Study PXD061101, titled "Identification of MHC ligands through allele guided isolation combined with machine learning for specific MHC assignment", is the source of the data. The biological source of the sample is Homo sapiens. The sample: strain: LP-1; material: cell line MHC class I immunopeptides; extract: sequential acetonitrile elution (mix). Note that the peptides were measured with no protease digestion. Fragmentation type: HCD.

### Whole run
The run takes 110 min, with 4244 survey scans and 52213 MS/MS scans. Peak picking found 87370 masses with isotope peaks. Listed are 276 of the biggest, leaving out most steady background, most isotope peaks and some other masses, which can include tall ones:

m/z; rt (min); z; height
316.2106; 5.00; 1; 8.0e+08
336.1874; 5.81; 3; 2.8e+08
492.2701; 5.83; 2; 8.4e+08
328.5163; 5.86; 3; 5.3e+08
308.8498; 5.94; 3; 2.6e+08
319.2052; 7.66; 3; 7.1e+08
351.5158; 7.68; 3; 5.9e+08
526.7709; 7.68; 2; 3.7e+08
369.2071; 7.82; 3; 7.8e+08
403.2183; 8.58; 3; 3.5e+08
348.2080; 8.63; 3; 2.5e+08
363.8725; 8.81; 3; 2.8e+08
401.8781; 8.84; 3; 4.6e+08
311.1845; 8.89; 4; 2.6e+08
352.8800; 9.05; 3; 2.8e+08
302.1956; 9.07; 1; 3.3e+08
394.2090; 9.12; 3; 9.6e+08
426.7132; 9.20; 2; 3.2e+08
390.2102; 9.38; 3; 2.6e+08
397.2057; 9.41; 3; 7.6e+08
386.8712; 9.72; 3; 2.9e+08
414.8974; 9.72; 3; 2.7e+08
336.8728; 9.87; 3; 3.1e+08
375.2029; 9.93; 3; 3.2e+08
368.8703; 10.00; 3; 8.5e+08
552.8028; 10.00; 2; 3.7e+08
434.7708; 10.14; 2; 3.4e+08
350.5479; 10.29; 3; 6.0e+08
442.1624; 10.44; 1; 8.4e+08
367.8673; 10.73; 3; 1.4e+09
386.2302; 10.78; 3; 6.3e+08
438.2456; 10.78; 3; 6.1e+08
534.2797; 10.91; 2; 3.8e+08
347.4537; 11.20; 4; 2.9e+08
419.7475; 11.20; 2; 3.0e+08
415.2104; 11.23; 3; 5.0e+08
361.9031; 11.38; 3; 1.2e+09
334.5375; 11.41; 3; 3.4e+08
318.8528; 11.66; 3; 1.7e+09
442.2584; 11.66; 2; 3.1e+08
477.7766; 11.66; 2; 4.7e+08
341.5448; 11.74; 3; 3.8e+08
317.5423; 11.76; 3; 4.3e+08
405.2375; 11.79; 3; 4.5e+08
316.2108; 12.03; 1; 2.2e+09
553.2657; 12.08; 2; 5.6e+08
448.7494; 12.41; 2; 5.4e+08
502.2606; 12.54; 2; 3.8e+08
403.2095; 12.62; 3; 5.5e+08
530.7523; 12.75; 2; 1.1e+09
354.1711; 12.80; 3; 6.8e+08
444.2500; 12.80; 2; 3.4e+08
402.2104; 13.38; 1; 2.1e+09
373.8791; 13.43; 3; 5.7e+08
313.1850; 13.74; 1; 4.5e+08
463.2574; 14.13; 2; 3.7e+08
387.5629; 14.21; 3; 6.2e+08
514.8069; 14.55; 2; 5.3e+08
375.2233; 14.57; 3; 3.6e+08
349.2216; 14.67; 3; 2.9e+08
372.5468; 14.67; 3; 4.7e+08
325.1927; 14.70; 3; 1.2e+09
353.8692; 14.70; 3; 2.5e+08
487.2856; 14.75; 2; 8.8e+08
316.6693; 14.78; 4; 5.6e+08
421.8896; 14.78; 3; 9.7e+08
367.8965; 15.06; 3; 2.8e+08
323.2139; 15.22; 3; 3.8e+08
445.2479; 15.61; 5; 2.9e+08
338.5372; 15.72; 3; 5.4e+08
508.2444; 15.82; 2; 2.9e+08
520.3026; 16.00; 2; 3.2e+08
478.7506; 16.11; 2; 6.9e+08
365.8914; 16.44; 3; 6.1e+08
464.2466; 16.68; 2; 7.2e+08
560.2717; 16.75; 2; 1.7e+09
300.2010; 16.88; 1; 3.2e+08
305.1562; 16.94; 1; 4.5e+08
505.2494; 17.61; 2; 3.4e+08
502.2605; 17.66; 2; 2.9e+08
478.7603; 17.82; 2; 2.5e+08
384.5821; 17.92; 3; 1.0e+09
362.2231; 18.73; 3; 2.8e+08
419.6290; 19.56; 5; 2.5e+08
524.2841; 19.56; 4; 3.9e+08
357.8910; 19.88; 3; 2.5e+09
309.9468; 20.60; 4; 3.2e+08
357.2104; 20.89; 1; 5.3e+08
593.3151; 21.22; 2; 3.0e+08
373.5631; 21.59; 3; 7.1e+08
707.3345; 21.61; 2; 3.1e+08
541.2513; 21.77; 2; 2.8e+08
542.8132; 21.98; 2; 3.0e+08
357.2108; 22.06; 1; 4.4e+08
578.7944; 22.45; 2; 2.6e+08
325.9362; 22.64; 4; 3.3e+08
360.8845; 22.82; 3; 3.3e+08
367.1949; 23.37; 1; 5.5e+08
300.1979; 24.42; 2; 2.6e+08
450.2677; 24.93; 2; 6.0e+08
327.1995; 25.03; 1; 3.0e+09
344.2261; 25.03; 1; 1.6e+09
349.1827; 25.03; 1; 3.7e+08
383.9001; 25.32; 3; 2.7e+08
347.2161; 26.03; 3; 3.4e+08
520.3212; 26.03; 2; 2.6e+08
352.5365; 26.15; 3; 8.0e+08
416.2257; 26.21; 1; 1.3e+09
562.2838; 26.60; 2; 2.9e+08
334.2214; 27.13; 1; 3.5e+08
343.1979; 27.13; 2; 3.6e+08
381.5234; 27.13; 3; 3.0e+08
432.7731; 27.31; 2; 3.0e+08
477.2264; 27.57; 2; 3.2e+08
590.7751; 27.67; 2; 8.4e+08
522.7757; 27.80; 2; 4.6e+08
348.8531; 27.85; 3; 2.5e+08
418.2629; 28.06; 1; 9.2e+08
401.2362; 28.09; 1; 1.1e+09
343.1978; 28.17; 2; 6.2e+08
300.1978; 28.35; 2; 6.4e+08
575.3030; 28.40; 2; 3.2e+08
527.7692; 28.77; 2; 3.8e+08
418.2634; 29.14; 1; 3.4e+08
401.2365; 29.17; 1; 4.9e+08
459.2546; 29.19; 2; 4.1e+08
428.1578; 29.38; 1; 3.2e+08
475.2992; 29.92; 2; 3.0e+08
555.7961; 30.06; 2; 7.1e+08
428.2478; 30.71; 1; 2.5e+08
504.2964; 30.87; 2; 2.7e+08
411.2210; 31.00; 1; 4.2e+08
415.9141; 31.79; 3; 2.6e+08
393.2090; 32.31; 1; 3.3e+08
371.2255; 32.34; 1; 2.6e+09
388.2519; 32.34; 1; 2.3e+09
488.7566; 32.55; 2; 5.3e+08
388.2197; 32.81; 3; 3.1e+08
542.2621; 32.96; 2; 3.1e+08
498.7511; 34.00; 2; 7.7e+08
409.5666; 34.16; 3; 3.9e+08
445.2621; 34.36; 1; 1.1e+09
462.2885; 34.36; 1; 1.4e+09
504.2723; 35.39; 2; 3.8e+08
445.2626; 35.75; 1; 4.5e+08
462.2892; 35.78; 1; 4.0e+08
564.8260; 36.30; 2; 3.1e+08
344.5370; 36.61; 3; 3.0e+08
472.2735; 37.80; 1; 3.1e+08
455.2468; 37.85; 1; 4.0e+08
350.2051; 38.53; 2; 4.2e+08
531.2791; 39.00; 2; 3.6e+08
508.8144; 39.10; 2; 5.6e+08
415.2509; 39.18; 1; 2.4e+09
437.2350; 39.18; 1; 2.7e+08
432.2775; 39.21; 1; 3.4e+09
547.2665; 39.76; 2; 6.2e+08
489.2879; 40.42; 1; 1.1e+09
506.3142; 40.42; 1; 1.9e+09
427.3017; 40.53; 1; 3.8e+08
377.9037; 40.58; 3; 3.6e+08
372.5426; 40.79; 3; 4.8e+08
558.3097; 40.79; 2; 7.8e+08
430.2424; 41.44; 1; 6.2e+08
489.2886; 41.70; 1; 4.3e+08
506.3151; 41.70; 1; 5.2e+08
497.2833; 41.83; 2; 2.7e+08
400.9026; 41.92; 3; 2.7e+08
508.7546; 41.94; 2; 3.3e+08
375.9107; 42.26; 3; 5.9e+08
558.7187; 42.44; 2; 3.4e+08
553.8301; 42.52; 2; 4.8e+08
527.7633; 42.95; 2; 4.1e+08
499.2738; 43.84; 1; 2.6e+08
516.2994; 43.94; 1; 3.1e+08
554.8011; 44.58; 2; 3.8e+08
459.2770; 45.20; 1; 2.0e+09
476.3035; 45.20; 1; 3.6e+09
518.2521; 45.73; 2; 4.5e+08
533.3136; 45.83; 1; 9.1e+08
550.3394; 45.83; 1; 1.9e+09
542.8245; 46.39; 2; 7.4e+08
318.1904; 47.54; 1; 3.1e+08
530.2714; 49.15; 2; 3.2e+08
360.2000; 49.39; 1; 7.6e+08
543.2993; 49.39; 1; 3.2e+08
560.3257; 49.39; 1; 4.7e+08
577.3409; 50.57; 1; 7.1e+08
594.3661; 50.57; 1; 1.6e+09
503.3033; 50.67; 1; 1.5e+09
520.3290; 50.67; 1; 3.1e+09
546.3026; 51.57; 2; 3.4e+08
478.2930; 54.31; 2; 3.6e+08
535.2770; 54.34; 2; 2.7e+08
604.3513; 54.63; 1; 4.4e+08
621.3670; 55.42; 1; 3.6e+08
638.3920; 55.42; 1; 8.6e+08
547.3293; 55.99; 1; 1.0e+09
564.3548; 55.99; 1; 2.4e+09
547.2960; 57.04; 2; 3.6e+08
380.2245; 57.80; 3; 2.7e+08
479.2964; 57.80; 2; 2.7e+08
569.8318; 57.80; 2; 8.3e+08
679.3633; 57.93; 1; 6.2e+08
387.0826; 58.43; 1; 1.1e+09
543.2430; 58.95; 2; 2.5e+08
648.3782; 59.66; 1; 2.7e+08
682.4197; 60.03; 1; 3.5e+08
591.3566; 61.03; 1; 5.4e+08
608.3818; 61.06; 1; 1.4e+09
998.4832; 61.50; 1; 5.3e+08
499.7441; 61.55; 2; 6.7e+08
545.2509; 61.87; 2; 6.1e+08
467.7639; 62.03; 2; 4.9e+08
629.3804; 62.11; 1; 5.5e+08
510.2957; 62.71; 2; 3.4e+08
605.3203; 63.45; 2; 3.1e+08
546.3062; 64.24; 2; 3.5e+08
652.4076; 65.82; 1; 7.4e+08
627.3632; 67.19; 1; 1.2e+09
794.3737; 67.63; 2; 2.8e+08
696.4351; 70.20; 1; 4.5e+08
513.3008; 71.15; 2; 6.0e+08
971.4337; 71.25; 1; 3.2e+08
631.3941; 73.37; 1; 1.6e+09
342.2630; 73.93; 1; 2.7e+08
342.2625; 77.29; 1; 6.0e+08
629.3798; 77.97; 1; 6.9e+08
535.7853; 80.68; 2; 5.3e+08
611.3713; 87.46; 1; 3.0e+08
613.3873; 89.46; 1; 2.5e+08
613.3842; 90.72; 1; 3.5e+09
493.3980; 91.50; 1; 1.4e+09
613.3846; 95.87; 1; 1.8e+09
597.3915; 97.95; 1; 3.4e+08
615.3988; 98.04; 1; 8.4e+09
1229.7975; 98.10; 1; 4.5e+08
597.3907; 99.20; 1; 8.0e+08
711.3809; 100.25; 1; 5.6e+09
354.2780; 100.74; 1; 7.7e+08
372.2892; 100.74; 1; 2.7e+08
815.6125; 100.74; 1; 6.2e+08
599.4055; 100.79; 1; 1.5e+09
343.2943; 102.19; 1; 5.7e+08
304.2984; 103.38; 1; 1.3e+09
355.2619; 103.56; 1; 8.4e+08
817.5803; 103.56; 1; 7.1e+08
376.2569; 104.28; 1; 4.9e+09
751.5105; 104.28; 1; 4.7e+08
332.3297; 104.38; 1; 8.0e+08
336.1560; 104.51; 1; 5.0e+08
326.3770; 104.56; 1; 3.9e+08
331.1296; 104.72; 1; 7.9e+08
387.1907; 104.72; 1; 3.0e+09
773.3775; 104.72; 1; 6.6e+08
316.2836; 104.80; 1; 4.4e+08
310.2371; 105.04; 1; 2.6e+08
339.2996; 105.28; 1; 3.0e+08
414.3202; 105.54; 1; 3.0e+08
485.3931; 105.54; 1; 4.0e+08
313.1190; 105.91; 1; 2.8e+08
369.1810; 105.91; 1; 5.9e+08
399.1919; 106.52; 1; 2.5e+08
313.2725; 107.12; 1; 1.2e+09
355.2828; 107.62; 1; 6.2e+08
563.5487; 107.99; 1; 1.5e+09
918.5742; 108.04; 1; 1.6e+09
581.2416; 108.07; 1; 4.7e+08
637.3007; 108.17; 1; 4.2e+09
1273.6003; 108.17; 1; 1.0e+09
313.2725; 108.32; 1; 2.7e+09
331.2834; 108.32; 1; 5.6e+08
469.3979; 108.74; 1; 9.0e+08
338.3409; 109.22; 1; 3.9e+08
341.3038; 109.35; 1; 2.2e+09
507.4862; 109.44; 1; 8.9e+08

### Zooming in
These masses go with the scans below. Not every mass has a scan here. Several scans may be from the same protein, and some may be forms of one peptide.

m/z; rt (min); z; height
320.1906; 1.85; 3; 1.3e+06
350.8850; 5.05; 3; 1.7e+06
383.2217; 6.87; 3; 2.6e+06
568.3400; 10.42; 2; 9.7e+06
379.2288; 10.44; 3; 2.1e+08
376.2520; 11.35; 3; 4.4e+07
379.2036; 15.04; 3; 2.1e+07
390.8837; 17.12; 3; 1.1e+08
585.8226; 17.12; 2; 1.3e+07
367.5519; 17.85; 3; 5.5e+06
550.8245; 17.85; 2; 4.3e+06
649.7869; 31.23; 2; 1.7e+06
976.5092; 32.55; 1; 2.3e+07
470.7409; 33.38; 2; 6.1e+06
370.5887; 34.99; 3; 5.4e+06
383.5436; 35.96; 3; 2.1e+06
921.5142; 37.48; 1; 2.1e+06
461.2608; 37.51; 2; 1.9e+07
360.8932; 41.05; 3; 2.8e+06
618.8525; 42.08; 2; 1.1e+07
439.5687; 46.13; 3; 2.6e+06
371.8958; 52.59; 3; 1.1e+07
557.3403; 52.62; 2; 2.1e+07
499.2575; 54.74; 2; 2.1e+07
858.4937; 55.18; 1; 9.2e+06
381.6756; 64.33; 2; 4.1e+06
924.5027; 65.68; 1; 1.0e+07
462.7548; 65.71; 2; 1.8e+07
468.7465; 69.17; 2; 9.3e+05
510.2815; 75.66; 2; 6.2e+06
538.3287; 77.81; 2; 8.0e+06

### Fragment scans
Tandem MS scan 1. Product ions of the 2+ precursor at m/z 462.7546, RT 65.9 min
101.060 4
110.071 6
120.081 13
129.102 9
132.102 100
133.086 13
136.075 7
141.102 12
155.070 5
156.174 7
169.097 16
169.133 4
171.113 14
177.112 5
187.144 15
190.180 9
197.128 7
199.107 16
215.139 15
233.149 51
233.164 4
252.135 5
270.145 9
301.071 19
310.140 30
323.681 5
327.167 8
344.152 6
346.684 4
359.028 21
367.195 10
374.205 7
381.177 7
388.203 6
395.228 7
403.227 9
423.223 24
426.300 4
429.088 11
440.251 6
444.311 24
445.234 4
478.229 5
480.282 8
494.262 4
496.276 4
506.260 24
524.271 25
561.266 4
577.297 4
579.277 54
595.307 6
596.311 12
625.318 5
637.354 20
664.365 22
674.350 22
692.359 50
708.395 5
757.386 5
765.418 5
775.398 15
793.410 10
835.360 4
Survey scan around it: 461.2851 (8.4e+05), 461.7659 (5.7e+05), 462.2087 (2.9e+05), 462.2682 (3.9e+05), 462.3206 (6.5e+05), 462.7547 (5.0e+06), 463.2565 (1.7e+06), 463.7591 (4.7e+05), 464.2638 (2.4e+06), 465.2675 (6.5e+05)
Annotated peaks: 132.10 y1+ +L; 233.15 y2+ +T; 199.11 b2+ +TP; 270.15 b3+ +A; 367.20 b4+ +P; 579.28 b6+ +PD; 692.36 b7+ +L; 793.41 b8+ +T; 215.14 y2-H2O+; 637.35 y6-H2O+; 708.40 y7-H2O+; 252.14 b3-H2O+; 561.27 b6-H2O+; 674.35 b7-H2O+; 775.40 b8-H2O+; 171.11 a2+; 664.37 a7+; 765.42 a8+; 141.10 internal-PA-CO; 169.10 internal-PA; 310.14 internal-PPD; 381.18 internal-APPD; 423.22 internal-PPDL; 478.23 internal-PAPPD; 524.27 internal-PPDLT
Candidate: TPAPPDLTL, almost certain
From: Protein-glucosylgalactosylhydroxylysine glucosidase (PGGHG, Q32M88)

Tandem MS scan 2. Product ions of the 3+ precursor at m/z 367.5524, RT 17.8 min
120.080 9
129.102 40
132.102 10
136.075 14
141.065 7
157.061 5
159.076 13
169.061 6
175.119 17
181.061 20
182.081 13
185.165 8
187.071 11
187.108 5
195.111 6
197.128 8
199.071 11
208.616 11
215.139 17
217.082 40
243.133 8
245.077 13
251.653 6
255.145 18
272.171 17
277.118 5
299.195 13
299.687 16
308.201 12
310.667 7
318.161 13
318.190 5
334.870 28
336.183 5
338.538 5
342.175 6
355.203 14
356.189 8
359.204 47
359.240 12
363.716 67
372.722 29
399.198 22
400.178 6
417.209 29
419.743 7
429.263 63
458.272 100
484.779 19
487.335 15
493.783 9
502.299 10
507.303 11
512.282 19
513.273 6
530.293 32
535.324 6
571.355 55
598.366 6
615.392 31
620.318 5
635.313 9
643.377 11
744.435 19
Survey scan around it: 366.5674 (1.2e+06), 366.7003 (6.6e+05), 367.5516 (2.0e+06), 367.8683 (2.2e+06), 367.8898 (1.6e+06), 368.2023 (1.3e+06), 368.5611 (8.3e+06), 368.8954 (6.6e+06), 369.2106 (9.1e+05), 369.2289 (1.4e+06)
Annotated peaks: 175.12 y1+ +R; 272.17 y2+ +P; 359.20 y3+ +S; 458.27 y4+ +V; 571.36 y5+ +I; 417.21 b4+; 530.29 b5+ +I; 643.38 b6+ +I; 255.15 y2-NH3+; 342.18 y3-NH3+; 399.20 b4-H2O+; 512.28 b5-H2O+; 502.30 a5+
Candidate: KSNSIIVSPR, almost certain
From: DNA excision repair protein ERCC-1 (ERCC1, P07992)

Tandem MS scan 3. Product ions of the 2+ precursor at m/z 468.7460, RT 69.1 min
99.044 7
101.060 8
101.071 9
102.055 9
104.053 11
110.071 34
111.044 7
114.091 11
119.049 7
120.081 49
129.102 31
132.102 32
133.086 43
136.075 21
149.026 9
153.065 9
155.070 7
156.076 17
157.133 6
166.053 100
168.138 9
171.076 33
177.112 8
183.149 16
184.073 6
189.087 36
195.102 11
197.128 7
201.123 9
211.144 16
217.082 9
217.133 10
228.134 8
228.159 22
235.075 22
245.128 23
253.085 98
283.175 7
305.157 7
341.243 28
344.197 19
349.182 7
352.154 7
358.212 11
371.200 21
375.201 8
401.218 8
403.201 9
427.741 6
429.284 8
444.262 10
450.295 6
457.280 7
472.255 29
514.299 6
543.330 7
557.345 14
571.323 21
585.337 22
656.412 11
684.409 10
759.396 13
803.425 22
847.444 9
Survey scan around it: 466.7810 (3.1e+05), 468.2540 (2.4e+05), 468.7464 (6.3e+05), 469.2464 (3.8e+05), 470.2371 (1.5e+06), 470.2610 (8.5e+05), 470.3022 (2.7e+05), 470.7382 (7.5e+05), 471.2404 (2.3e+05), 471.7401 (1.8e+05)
Annotated peaks: 166.05 y1+ +M(+15.99); 253.09 y2+ +S; 352.15 y3+ +V; 211.14 b2+ +LP; 358.21 b3+ +F; 457.28 b4+ +V; 514.30 b5+ +G; 585.34 b6+ +A; 684.41 b7+ +V; 102.06 y1-CH4SO+; 189.09 y2-CH4SO+; 235.08 y2-H2O+; 183.15 a2+; 429.28 a4+; 557.35 a6+; 656.41 a7+; 228.13 internal-VGA; 344.20 internal-PFV; 375.20 internal-FVGA; 401.22 internal-PFVG; 472.26 internal-PFVGA; 571.32 internal-PFVGAV; 104.05 Imm-M; 120.08 Imm-F
Candidate: LPFVGAVSM(+15.99), almost certain
From: Extended synaptotagmin-1 (ESYT1, Q9BSJ8)

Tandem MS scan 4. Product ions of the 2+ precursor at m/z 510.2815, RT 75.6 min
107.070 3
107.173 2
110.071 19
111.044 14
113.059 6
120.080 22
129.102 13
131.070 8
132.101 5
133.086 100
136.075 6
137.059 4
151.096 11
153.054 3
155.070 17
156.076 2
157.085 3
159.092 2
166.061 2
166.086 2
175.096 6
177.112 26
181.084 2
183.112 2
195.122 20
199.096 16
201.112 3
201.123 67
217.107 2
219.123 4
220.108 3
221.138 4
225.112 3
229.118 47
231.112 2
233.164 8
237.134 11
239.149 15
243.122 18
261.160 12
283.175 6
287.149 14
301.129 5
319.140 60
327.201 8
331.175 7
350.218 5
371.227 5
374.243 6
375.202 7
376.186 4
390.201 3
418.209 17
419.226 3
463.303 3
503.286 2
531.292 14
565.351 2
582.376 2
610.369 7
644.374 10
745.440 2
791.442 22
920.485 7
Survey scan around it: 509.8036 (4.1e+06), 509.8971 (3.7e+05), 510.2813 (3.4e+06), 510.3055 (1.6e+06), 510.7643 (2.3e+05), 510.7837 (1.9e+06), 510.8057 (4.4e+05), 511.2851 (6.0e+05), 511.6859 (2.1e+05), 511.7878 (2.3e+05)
Annotated peaks: 319.14 y2+ +HY; 418.21 y3+ +V; 531.29 y4+ +I; 644.37 y5+ +L; 791.44 y6+ +F; 920.49 y7+ +E; 229.12 b2+ +VE; 376.19 b3+ +F; 301.13 y2-H2O+; 201.12 a2+; 233.16 internal-FL-CO; 237.13 internal-VH; 261.16 internal-FL; 350.22 internal-IVH; 374.24 internal-FLI; 390.20 internal-EFL; 463.30 internal-LIVH; 503.29 internal-EFLI; 110.07 Imm-H; 120.08 Imm-F; 136.08 Imm-Y
Candidate: VEFLIVHY, almost certain
From: GEM-interacting protein (GMIP, Q9P107)

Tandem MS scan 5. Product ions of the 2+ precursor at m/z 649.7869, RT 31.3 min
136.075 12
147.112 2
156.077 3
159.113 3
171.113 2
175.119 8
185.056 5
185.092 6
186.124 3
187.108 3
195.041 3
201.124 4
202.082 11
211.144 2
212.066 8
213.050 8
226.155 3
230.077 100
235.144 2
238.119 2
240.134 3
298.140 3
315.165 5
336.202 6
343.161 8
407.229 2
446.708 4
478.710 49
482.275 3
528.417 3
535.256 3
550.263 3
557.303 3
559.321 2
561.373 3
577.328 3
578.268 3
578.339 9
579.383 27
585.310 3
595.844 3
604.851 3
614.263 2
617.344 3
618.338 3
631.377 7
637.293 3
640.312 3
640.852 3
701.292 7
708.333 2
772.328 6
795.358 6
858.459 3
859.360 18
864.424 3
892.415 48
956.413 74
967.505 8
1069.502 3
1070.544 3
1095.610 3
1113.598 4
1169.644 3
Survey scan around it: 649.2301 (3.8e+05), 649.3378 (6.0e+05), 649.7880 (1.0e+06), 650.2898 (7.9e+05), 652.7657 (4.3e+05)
Annotated peaks: 175.12 y1+ +R; 614.26 y4+ +M(+15.99)YE; 701.29 y5+ +S; 772.33 y6+ +A; 859.36 y7+ +S; 956.41 y8+ +P; 478.71 y8++; 1069.50 y9+ +L; 535.26 y9++; 230.08 b2+ +DN; 343.16 b3+ +L; 550.26 y4-CH4SO+; 637.29 y5-CH4SO+; 708.33 y6-CH4SO+; 795.36 y7-CH4SO+; 892.42 y8-CH4SO+; 446.71 y8-CH4SO++; 212.07 b2-H2O+; 213.05 b2-NH3+; 202.08 a2+; 315.17 a3+; 185.09 internal-PS; 211.14 internal-LP; 136.08 Imm-Y
Candidate: DNLPSASM(+15.99)YER, almost certain
From: Peptidylprolyl isomerase domain and WD repeat-containing protein 1 (PPWD1, Q96BP3)

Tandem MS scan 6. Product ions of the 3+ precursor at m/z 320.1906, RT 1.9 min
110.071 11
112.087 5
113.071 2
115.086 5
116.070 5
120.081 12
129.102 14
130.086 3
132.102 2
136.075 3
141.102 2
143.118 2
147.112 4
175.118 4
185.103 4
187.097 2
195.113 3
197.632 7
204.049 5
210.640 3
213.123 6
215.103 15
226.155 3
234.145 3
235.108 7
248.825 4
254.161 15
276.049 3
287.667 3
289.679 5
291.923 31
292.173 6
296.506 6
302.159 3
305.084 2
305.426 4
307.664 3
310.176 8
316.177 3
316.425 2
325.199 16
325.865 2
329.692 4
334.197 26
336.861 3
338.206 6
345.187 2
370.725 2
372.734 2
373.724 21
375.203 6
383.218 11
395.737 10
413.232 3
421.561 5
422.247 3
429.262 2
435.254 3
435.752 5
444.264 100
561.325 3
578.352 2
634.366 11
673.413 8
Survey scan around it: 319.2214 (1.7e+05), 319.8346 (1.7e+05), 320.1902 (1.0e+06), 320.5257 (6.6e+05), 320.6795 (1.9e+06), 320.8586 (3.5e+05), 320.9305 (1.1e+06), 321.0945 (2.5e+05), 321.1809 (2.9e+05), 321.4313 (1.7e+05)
Annotated peaks: 116.07 y1+ +P; 213.12 y2+ +P; 310.18 y3+ +P; 634.37 y6+ +PAR; 395.74 y7++ +R; 444.26 y8++ +P; 325.20 b3+ +APR; 422.25 b4+ +P; 373.72 b7++ +ARP; 195.11 y2-H2O+; 435.75 y8-NH3++; 141.10 a2+; 578.35 internal-PRPAR; 112.09 Imm-R-NH3
Candidate: APRPARPPP, almost certain
From: Maestro heat-like repeat-containing protein family member 6 (MROH6, A6NGR9)

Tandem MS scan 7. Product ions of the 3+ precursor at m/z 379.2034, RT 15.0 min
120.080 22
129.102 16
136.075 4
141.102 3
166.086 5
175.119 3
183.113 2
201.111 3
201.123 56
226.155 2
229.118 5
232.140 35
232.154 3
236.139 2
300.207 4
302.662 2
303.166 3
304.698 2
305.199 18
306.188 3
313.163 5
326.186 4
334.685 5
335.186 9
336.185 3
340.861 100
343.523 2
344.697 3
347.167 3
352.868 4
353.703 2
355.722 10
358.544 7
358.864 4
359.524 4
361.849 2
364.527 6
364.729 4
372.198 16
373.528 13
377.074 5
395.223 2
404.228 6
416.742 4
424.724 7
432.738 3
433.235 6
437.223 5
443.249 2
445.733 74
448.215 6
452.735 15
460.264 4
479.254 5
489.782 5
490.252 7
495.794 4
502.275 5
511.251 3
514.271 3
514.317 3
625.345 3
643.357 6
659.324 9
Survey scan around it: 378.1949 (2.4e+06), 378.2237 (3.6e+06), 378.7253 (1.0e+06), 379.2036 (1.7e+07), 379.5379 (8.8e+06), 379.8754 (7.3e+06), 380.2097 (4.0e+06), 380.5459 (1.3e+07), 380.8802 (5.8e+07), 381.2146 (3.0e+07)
Annotated peaks: no ion series assigned
Candidate: unidentified

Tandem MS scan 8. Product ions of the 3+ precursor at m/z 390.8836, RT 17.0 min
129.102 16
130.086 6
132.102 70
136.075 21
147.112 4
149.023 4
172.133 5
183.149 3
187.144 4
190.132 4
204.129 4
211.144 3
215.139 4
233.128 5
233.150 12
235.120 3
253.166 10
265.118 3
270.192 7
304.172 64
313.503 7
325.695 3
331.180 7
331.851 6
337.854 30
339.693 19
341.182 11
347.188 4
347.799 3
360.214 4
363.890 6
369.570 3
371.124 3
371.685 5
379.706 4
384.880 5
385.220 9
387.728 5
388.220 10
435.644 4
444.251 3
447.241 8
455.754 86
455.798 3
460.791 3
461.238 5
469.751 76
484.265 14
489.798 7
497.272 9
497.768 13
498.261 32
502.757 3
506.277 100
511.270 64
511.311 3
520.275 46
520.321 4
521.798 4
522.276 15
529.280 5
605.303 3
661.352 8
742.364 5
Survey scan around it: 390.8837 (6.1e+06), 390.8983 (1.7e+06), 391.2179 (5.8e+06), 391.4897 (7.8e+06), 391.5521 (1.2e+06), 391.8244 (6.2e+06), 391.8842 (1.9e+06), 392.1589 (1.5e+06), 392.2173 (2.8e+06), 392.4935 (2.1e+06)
Annotated peaks: 132.10 y1+ +L; 233.15 y2+ +T; 529.28 y8++; 270.19 b2+ +LR; 204.13 b3++ +H; 522.28 b4+ +D; 339.69 b5++ +R; 388.22 b6++ +P; 469.75 b7++ +Y; 520.28 b8++ +T; 215.14 y2-H2O+; 253.17 b2-NH3+; 661.35 b5-NH3+; 331.18 b5-NH3++; 379.71 b6-NH3++; 461.24 b7-NH3++; 511.27 b8-H2O++; 384.88 precursor-H2O+++; 265.12 internal-YT; 136.08 Imm-Y
Candidate: LRHDRPYTL, almost certain
From: Peptidylprolyl isomerase domain and WD repeat-containing protein 1 (PPWD1, Q96BP3)

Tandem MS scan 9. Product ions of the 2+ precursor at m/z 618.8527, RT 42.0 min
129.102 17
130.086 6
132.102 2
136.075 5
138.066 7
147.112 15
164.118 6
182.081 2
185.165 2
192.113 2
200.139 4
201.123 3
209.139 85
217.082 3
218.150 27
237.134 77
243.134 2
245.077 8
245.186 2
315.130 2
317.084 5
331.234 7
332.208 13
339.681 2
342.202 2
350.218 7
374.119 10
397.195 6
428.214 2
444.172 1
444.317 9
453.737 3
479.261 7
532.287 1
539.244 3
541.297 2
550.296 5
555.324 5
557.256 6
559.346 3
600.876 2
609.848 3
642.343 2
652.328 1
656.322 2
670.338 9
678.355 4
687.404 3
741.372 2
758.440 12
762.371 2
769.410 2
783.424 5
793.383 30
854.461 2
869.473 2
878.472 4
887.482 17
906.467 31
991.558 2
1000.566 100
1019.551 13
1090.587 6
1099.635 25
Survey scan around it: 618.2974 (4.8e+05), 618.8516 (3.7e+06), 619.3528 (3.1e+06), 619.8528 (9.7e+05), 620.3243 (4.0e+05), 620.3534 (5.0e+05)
Annotated peaks: 147.11 y1+ +K; 218.15 y2+ +A; 331.23 y3+ +I; 444.32 y4+ +L; 559.35 y5+ +D; 687.40 y6+ +Q; 758.44 y7+ +A; 887.48 y8+ +E; 1000.57 y9+ +L; 1099.64 y10+ +V; 237.13 b2+ +HV; 350.22 b3+ +L; 479.26 b4+ +E; 550.30 b5+ +A; 678.36 b6+ +Q; 339.68 b6++; 793.38 b7+ +D; 397.20 b7++; 906.47 b8+ +L; 453.74 b8++; 1019.55 b9+ +I; 1090.59 b10+ +A; 129.10 y1-H2O+; 130.09 y1-NH3+; 200.14 y2-H2O+; 201.12 y2-NH3+; 869.47 y8-H2O+; 332.21 b3-H2O+; 532.29 b5-H2O+; 209.14 a2+; 878.47 a8+; 991.56 a9+; 609.85 precursor-H2O++; 243.13 internal-LE; 315.13 internal-AQD; 342.20 internal-VLE; 428.21 internal-AQDL; 444.17 internal-EAQD
Candidate: HVLEAQDLIAK, almost certain
From: Extended synaptotagmin-1 (ESYT1, Q9BSJ8)

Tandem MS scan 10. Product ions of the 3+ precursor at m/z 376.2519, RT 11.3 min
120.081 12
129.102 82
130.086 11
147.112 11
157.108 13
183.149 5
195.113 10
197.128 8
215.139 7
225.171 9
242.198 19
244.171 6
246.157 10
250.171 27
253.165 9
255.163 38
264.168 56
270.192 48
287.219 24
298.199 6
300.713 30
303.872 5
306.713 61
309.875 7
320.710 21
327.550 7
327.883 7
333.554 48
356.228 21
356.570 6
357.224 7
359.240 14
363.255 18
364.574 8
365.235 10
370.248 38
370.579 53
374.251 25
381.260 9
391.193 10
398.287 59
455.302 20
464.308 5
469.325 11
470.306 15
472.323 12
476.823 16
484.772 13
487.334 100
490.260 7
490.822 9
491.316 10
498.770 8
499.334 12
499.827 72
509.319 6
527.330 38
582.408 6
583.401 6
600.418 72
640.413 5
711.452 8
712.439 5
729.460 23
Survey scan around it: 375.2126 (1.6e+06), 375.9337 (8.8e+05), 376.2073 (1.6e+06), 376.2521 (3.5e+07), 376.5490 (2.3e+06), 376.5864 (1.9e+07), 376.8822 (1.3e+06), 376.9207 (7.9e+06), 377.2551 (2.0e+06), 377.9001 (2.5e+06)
Annotated peaks: 147.11 y1+ +K; 374.25 y3+ +RA; 487.33 y4+ +L; 244.17 y4++; 600.42 y5+ +L; 300.71 y5++; 729.46 y6+ +E; 365.24 y6++; 270.19 b2+ +RL; 398.29 b3+ +K; 527.33 b4+ +E; 264.17 b4++; 640.41 b5+ +L; 320.71 b5++; 455.30 b7++ +LR; 490.82 b8++ +A; 129.10 y1-H2O+; 130.09 y1-NH3+; 357.22 y3-NH3+; 469.33 y4-H2O+; 470.31 y4-NH3+; 711.45 y6-H2O+; 712.44 y6-NH3+; 356.23 y6-H2O++; 476.82 y8-H2O++; 253.17 b2-NH3+; 381.26 b3-NH3+; 509.32 b4-H2O+; 255.16 b4-H2O++; 242.20 a2+; 499.33 a4+; 370.25 precursor-H2O+++; 370.58 precursor-NH3+++
Candidate: RLKELLRAK, almost certain
From: Transcription and mRNA export factor ENY2 (ENY2, Q9NPA8)

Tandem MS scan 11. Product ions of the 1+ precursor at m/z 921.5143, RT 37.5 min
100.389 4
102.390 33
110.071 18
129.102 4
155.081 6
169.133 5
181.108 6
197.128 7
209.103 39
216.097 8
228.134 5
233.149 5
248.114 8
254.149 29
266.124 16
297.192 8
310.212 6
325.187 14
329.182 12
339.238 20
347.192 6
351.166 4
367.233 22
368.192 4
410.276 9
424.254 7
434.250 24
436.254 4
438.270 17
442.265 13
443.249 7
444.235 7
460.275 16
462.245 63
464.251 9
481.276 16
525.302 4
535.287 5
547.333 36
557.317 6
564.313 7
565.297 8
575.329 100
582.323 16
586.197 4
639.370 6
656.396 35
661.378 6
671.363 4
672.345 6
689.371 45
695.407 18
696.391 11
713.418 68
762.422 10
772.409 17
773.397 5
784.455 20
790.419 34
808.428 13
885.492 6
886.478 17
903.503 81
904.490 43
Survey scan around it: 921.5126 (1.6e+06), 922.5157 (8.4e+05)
Annotated peaks: 233.15 y2+ +TL; 347.19 y3+ +N; 460.28 y4+ +I; 656.40 y6+ +PV; 713.42 y7+ +G; 784.46 y8+ +A; 209.10 b2+ +HA; 266.12 b3+ +G; 462.25 b5+ +PV; 575.33 b6+ +I; 689.37 b7+ +N; 790.42 b8+ +T; 329.18 y3-H2O+; 442.27 y4-H2O+; 443.25 y4-NH3+; 639.37 y6-NH3+; 695.41 y7-H2O+; 696.39 y7-NH3+; 444.24 b5-H2O+; 557.32 b6-H2O+; 671.36 b7-H2O+; 672.35 b7-NH3+; 772.41 b8-H2O+; 773.40 b8-NH3+; 181.11 a2+; 434.25 a5+; 547.33 a6+; 661.38 a7+; 762.42 a8+; 903.50 precursor-H2O+; 904.49 precursor-NH3+; 155.08 internal-GP; 169.13 internal-PV-CO; 197.13 internal-PV; 216.10 internal-NT; 228.13 internal-IN; 254.15 internal-GPV; 310.21 internal-PVI; 325.19 internal-AGPV; 367.23 internal-GPVI; 424.25 internal-PVIN; 525.30 internal-PVINT; 110.07 Imm-H
Candidate: HAGPVINTL, almost certain
From: CREB-binding protein (CREBBP, Q92793)

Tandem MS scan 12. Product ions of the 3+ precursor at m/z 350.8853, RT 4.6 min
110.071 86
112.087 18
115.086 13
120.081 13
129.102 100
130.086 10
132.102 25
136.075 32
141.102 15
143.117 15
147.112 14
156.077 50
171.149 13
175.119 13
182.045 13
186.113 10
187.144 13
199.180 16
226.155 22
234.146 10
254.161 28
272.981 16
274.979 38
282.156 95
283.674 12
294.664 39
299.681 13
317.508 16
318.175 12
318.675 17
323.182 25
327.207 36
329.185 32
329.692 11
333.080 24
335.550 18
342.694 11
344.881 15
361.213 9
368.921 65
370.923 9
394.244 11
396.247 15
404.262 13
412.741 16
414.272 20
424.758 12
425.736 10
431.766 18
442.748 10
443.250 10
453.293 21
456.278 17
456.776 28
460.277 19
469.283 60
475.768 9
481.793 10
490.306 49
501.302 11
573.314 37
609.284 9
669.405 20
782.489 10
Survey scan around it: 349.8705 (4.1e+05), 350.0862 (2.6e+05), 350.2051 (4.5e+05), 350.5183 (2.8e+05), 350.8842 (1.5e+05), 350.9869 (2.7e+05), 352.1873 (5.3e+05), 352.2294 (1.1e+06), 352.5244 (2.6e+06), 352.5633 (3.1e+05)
Annotated peaks: 132.10 y1+ +L; 414.27 y4+ +PKG; 501.30 y5+ +S; 299.68 y6++ +P; 490.31 y9++ +PRK; 327.21 y9+++; 453.29 b4+; 431.77 b8++; 460.28 b9++ +G; 481.79 y9-NH3++; 141.10 a2+; 344.88 precursor-H2O+++; 112.09 Imm-R-NH3
Candidate: APRKPSPKGL, highly likely
From: Lebercilin (LCA5, Q86VQ0)

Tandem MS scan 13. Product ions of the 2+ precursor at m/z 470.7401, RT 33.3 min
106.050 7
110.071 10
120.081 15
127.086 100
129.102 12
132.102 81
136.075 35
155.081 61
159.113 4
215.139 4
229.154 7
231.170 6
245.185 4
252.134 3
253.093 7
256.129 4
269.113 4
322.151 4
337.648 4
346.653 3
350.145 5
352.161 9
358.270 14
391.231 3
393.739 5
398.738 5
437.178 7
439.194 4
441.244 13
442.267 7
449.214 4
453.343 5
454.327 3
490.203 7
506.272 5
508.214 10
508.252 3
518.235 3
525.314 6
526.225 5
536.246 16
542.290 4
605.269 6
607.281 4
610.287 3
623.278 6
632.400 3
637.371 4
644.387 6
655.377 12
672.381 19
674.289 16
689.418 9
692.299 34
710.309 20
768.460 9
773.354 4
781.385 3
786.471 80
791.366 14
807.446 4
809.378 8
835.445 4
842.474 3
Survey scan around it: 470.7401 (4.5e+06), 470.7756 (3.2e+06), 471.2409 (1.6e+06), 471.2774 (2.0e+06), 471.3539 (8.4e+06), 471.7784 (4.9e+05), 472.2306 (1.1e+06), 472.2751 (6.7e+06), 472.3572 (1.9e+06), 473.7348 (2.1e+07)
Annotated peaks: 132.10 y1+ +L; 231.17 y2+ +V; 322.15 b3+ +SPH; 437.18 b4+ +D; 536.25 b5+ +V; 623.28 b6+ +S; 710.31 b7+ +S; 809.38 b8+ +V; 518.24 b5-H2O+; 605.27 b6-H2O+; 692.30 b7-H2O+; 346.65 b7-H2O++; 791.37 b8-H2O+; 508.25 a5+; 781.39 a8+; 350.15 internal-PHD; 352.16 internal-HDV; 439.19 internal-HDVS; 449.21 internal-PHDV; 110.07 Imm-H
Candidate: SPHDVSSVL, highly likely; or HPSVDSSVL, less likely
From: GEM-interacting protein (GMIP, Q9P107)
Another precursor seems to contribute: GPPGTGKTLL (2+), giving 155.08 b2+; 245.19 y2+; 252.13 b3+; 632.40 y6+; 689.42 y7+; 786.47 y8+

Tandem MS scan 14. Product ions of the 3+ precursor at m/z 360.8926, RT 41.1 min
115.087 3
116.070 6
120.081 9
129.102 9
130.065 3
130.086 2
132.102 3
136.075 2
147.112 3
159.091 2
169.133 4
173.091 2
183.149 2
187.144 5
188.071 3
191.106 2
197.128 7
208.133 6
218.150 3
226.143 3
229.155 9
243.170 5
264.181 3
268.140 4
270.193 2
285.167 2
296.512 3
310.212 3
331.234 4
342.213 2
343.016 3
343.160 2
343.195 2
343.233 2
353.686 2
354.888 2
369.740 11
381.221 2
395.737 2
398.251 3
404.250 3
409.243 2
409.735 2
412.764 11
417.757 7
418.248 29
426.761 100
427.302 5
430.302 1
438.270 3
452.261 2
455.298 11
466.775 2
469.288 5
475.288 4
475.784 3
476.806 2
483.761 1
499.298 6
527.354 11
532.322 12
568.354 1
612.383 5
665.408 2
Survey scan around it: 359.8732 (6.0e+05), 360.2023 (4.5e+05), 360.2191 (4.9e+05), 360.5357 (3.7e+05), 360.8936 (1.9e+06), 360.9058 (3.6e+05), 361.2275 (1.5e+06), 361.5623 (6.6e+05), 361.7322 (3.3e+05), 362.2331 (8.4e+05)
Annotated peaks: 132.10 y1+ +L; 229.16 y2+ +P; 343.20 y3+ +N; 499.30 y4+ +R; 612.38 y5+ +L; 342.21 y6++ +A; 476.81 y8++ +RL; 285.17 b2+ +QR; 398.25 b3+ +L; 469.29 b4+ +A; 369.74 b6++ +LR; 426.76 b7++ +N; 475.29 b8++ +P; 268.14 b2-NH3+; 381.22 b3-NH3+; 452.26 b4-NH3+; 226.14 b4-H2O++; 417.76 b7-H2O++; 418.25 b7-NH3++; 466.78 b8-NH3++; 354.89 precursor-H2O+++; 270.19 internal-RL
Candidate: QRLALRNPL, almost certain
From: Islet cell autoantigen 1 (ICA1, Q05084)

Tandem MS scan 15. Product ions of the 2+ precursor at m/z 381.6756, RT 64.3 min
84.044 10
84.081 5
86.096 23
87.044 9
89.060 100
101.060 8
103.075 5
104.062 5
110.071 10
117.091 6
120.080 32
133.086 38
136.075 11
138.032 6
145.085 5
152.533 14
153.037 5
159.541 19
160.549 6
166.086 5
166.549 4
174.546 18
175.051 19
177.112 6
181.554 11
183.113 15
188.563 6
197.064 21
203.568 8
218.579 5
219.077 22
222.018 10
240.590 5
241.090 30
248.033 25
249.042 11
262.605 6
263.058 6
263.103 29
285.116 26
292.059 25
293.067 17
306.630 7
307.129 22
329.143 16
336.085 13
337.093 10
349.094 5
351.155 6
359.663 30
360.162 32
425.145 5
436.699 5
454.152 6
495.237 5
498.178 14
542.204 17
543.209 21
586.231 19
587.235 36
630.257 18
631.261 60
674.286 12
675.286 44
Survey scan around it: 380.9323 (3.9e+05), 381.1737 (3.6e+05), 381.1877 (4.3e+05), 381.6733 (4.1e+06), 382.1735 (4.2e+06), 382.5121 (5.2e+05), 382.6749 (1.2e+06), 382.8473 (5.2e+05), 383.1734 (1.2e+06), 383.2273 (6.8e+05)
Annotated peaks: no ion series assigned
Candidate: unknown

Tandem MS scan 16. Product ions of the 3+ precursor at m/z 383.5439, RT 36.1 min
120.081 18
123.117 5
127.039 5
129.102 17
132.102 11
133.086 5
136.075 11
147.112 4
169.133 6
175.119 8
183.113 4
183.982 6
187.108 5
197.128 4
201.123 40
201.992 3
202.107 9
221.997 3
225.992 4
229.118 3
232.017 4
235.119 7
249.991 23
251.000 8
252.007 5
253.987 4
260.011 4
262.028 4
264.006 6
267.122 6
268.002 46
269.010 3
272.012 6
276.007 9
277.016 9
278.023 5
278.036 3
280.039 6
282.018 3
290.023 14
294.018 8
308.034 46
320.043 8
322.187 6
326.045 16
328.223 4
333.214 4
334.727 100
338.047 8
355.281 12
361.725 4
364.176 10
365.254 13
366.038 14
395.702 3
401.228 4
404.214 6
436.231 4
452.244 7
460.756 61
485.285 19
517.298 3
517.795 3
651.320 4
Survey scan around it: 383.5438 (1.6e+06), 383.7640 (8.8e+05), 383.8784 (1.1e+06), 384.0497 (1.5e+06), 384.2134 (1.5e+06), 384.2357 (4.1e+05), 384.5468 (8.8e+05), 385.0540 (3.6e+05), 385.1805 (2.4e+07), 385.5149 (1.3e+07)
Annotated peaks: 175.12 y1+ +R; 322.19 y2+ +F; 436.23 y3+ +N; 651.32 y5+ +NT; 404.21 y6++ +R; 460.76 y7++ +L; 517.30 y8++ +L; 229.12 b2+ +DL; 395.70 y6-NH3++; 452.24 y7-NH3++; 201.12 a2+; 485.29 internal-LRNT; 120.08 Imm-F; 517.80 y8++ 13C
Candidate: DLLRNTNFR, almost certain
From: Dual specificity tyrosine-phosphorylation-regulated kinase 1A (DYRK1A, Q13627)

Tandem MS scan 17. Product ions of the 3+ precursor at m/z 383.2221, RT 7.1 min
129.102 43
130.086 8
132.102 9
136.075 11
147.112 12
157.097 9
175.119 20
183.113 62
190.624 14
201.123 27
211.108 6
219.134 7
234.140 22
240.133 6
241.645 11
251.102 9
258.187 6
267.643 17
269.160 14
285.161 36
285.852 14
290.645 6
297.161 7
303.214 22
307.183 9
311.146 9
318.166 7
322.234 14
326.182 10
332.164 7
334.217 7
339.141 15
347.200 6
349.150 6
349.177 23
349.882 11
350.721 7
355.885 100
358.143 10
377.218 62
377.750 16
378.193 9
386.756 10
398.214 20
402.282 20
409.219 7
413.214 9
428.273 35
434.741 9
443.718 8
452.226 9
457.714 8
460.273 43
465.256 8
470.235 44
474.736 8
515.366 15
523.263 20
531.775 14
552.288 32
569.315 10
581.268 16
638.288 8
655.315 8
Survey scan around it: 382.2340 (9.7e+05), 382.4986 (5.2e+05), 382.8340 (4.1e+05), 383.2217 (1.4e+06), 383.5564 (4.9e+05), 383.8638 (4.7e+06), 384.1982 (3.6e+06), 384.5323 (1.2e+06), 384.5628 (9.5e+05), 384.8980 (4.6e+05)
Annotated peaks: 175.12 y1+ +R; 303.21 y2+ +K; 402.28 y3+ +V; 515.37 y4+ +L; 258.19 y4++; 322.23 y5++ +K; 386.76 y6++ +E; 460.27 y7++ +M(+15.99); 307.18 y7+++; 377.75 y6-H2O++; 428.27 y7-CH4SO++; 211.11 b2-H2O+; 358.14 b3-H2O+; 201.12 a2+; 377.22 precursor-H2O+++
Candidate: EVM(+15.99)EKLVKR, almost certain
From: Zinc finger and BTB domain-containing protein 40 (ZBTB40, Q9NUA8)
Another precursor seems to contribute: SPRGPGQGSGHL (3+), giving 132.10 y1+; 269.16 y2+; 326.18 y3+; 398.21 b4+; 413.21 y4+; 470.24 y5+; 552.29 b6+; 655.32 y7+

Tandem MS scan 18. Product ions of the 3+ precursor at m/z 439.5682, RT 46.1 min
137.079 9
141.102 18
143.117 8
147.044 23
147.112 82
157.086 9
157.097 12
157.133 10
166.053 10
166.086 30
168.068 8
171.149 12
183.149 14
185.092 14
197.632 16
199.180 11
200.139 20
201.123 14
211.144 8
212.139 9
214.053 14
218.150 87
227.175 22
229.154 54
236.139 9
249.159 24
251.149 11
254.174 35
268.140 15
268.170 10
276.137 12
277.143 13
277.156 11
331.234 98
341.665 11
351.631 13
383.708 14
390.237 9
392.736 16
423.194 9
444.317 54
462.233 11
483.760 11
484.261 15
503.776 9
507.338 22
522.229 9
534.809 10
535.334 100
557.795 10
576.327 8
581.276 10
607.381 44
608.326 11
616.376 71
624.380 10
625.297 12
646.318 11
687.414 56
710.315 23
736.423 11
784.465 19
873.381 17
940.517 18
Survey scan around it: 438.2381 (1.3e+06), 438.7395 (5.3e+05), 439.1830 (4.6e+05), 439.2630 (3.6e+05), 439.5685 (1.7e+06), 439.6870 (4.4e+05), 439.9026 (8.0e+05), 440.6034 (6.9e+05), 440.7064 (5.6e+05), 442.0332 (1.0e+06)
Annotated peaks: 147.11 y1+ +K; 218.15 y2+ +A; 331.23 y3+ +L; 444.32 y4+ +I; 607.38 y5+ +Y; 736.42 y6+ +E; 940.52 y8+ +GF; 534.81 y9++ +K; 608.33 y10++ +M(+15.99); 581.28 b5+; 710.32 b6+ +E; 873.38 b7+ +Y; 200.14 y2-H2O+; 201.12 y2-NH3+; 576.33 y10-CH4SO++; 185.09 b2-CH4SO+; 646.32 b6-CH4SO+; 390.24 internal-YIL; 462.23 internal-KGFE
Candidate: TM(+15.99)KGFEYILAK, almost certain
From: PRELI domain-containing protein 1, mitochondrial (PRELID1, Q9Y255)

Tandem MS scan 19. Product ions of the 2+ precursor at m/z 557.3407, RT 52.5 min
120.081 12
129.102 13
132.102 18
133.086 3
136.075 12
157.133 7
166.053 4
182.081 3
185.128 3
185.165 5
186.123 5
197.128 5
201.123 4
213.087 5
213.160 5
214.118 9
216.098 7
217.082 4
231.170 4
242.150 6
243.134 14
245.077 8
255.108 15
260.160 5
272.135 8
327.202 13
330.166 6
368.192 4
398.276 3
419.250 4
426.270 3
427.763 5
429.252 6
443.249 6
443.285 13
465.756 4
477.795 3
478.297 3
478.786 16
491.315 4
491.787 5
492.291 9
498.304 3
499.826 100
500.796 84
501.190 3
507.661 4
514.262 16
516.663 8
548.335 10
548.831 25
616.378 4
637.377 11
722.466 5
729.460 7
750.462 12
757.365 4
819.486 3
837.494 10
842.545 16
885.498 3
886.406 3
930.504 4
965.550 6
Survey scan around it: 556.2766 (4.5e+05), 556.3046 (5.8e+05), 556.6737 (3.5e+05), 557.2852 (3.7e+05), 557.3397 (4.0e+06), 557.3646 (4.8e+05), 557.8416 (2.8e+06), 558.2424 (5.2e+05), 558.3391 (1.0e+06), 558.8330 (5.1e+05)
Annotated peaks: 132.10 y1+ +L; 260.16 y2+ +Q; 616.38 y5+ +RIS; 729.46 y6+ +L; 842.55 y7+ +L; 499.83 y8++ +R; 272.14 b2+ +DR; 498.30 b4+ +LL; 427.76 b7++ +RIS; 242.15 y2-H2O+; 243.13 y2-NH3+; 330.17 y3-NH3+; 443.25 y4-NH3+; 491.32 y8-NH3++; 255.11 b2-NH3+; 368.19 b3-NH3+; 637.38 b5-NH3+; 750.46 b6-NH3+; 837.49 b7-NH3+; 419.25 b7-NH3++; 965.55 b8-NH3+; 548.34 precursor-H2O++; 548.83 precursor-NH3++; 201.12 internal-IS; 216.10 internal-SQ
Candidate: DRLLRISQL, almost certain
From: Centrosomal protein of 295 kDa (CEP295, Q9C0D2)

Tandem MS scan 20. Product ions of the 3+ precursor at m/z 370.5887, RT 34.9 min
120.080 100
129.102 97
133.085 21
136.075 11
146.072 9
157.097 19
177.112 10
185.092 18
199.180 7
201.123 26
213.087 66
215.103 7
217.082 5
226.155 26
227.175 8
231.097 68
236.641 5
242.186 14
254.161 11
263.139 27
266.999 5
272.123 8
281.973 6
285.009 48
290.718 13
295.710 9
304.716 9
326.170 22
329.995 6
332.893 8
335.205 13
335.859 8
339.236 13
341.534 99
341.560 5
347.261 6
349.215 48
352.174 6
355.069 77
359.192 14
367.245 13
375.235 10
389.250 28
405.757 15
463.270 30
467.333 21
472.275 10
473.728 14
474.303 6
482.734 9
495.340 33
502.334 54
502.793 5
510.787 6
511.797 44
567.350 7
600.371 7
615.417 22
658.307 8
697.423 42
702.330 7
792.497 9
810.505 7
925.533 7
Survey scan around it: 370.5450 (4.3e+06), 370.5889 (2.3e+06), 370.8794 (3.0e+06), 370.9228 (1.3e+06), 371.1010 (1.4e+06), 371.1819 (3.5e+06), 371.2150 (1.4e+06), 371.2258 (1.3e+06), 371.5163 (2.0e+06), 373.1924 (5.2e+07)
Annotated peaks: 389.25 y3+ +TRL; 502.33 y4+ +L; 615.42 y5+ +I; 254.16 b2+ +RP; 367.25 b3+ +I; 495.34 b4+ +K; 304.72 b5++ +I; 295.71 b5-H2O++
Candidate: RPIKILTRL, highly likely
From: Ribonuclease P protein subunit p30 (RPP30, P78346)

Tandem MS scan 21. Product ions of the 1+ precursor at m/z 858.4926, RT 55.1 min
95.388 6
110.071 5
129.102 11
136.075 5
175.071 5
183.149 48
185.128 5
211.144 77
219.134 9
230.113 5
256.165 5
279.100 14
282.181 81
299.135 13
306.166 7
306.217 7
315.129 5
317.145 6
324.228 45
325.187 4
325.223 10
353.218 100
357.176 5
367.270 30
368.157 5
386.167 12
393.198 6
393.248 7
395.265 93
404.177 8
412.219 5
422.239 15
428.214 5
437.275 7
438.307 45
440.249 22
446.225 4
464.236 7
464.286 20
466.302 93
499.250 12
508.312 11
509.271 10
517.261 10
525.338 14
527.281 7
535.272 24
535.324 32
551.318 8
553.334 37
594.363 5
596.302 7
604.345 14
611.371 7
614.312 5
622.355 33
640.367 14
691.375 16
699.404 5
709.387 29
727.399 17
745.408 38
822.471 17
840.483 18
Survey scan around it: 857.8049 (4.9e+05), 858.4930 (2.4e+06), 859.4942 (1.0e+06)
Annotated peaks: 219.13 y2+ +SL; 306.17 y3+ +S; 393.20 y4+ +S; 464.24 y5+ +A; 535.27 y6+ +A; 745.41 y8+ +PI; 211.14 b2+ +LP; 324.23 b3+ +I; 395.27 b4+ +A; 466.30 b5+ +A; 553.33 b6+ +S; 640.37 b7+ +S; 727.40 b8+ +S; 446.23 y5-H2O+; 517.26 y6-H2O+; 535.32 b6-H2O+; 622.36 b7-H2O+; 709.39 b8-H2O+; 183.15 a2+; 367.27 a4+; 438.31 a5+; 525.34 a6+; 699.40 a8+; 840.48 precursor-H2O+; 175.07 internal-SS; 185.13 internal-IA; 230.11 internal-AAS; 256.17 internal-IAA; 282.18 internal-PIA; 317.15 internal-AASS; 353.22 internal-PIAA; 440.25 internal-PIAAS; 527.28 internal-PIAASS
Candidate: LPIAASSSL, almost certain
From: Superkiller complex protein 8 (SKIC8, Q9GZS3)

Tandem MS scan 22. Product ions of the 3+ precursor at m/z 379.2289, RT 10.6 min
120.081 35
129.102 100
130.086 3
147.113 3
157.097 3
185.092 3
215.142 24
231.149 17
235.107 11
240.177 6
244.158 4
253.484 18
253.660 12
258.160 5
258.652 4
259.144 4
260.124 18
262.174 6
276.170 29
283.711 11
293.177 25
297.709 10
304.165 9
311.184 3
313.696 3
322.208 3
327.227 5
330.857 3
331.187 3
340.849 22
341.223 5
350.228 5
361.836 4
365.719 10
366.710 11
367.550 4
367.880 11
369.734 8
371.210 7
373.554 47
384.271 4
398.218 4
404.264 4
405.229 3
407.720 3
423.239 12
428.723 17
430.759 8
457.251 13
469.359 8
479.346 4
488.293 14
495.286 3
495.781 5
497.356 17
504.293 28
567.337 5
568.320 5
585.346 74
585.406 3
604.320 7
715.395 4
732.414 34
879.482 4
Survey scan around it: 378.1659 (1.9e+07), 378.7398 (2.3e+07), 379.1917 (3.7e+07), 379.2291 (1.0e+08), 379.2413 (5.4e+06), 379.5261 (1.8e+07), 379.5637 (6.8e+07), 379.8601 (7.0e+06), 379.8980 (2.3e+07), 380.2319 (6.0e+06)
Annotated peaks: 147.11 y1+ +K; 488.29 y4+ +GRQ; 585.35 y5+ +P; 293.18 y5++; 732.41 y6+ +F; 366.71 y6++; 430.76 y7++ +K; 504.29 y8++ +F; 276.17 b2+ +KF; 404.26 b3+ +K; 495.29 b8++; 129.10 y1-H2O+; 130.09 y1-NH3+; 568.32 y5-NH3+; 495.78 y8-NH3++; 258.16 b2-H2O+; 259.14 b2-NH3+; 373.55 precursor-NH3+++; 311.18 internal-PGR; 423.24 internal-FKF; 120.08 Imm-F
Candidate: KFKFPGRQK, almost certain
From: Ribosomal protein uL16-like (RPL10L, Q96L21) (or a close relative)

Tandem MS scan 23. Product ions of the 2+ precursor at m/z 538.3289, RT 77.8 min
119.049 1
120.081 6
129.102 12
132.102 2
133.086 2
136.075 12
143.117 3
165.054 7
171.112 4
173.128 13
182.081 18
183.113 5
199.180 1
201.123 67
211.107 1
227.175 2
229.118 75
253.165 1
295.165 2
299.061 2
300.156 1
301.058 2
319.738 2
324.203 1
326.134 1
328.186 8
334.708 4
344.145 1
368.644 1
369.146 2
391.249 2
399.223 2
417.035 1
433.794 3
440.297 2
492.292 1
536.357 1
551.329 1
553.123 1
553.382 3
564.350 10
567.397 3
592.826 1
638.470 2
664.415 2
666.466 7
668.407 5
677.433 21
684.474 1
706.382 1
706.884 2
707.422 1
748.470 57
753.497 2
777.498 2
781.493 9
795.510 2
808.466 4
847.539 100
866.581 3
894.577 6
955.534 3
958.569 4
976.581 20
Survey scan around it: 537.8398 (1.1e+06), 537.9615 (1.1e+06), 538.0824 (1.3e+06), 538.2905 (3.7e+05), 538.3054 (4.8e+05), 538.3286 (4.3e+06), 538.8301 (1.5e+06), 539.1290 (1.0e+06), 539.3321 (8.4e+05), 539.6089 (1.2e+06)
Annotated peaks: 182.08 y1+ +Y; 295.17 y2+ +L; 564.35 y4+ +RL; 677.43 y5+ +I; 748.47 y6+ +A; 847.54 y7+ +V; 976.58 y8+ +E; 229.12 b2+ +VE; 328.19 b3+ +V; 399.22 b4+ +A; 668.41 b6+ +IR; 334.71 b6++; 781.49 b7+ +L; 391.25 b7++; 894.58 b8+ +L; 958.57 y8-H2O+; 211.11 b2-H2O+; 201.12 a2+; 753.50 a7+; 866.58 a8+; 143.12 internal-VA-CO; 171.11 internal-VA; 199.18 internal-LL-CO; 227.18 internal-LL; 300.16 internal-EVA; 440.30 internal-VAIR; 136.08 Imm-Y
Candidate: VEVAIRLLY, almost certain
From: Exportin-T (XPOT, O43592)

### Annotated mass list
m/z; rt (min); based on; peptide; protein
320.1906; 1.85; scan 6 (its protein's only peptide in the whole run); APRPARPPP; MROH6 (rests on one peptide)
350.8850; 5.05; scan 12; APRKPSPKGL; LCA5
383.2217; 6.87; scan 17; EVM(+15.99)EKLVKR; ZBTB40
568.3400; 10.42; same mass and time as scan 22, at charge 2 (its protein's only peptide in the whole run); KFKFPGRQK; RPL10L (or a close relative) (rests on one peptide)
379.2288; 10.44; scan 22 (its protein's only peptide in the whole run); KFKFPGRQK; RPL10L (or a close relative) (rests on one peptide)
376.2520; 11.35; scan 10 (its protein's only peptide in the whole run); RLKELLRAK; ENY2 (rests on one peptide)
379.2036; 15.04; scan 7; not assigned; -
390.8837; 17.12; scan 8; LRHDRPYTL; PPWD1
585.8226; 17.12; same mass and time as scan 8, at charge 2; LRHDRPYTL; PPWD1
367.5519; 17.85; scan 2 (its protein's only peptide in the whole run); KSNSIIVSPR; ERCC1 (rests on one peptide)
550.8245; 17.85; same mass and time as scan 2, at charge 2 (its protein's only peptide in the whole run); KSNSIIVSPR; ERCC1 (rests on one peptide)
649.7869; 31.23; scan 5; DNLPSASM(+15.99)YER; PPWD1
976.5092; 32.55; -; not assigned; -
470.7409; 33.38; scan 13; SPHDVSSVL; GMIP
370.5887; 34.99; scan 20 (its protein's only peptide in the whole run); RPIKILTRL; RPP30 (rests on one peptide)
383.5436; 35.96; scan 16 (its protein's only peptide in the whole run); DLLRNTNFR; DYRK1A (rests on one peptide)
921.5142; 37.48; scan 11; HAGPVINTL; CREBBP
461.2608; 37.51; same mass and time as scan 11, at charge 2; HAGPVINTL; CREBBP
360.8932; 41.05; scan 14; QRLALRNPL; ICA1
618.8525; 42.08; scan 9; HVLEAQDLIAK; ESYT1
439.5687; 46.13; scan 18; TM(+15.99)KGFEYILAK; PRELID1
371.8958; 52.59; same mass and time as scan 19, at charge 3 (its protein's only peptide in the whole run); DRLLRISQL; CEP295 (rests on one peptide)
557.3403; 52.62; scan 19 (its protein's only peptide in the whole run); DRLLRISQL; CEP295 (rests on one peptide)
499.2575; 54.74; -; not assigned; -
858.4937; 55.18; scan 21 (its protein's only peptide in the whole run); LPIAASSSL; SKIC8 (rests on one peptide)
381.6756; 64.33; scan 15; not assigned; -
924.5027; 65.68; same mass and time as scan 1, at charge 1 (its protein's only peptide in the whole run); TPAPPDLTL; PGGHG (rests on one peptide)
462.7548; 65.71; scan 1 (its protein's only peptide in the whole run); TPAPPDLTL; PGGHG (rests on one peptide)
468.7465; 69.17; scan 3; LPFVGAVSM(+15.99); ESYT1
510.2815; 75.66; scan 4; VEFLIVHY; GMIP
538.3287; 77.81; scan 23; VEVAIRLLY; XPOT

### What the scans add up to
- Scans 3 and 9: 2 peptides of Extended synaptotagmin-1 (ESYT1, Q9BSJ8). These scans cover residues 254-262 and 652-662 of its 1104 residues.
- Scans 4 and 13: 2 peptides of GEM-interacting protein (GMIP, Q9P107). These scans cover residues 615-623 and 746-753 of its 970 residues.
- Scans 5 and 8: 2 peptides of Peptidylprolyl isomerase domain and WD repeat-containing protein 1 (PPWD1, Q96BP3). These scans cover residues 75-85 and 570-578 of its 646 residues.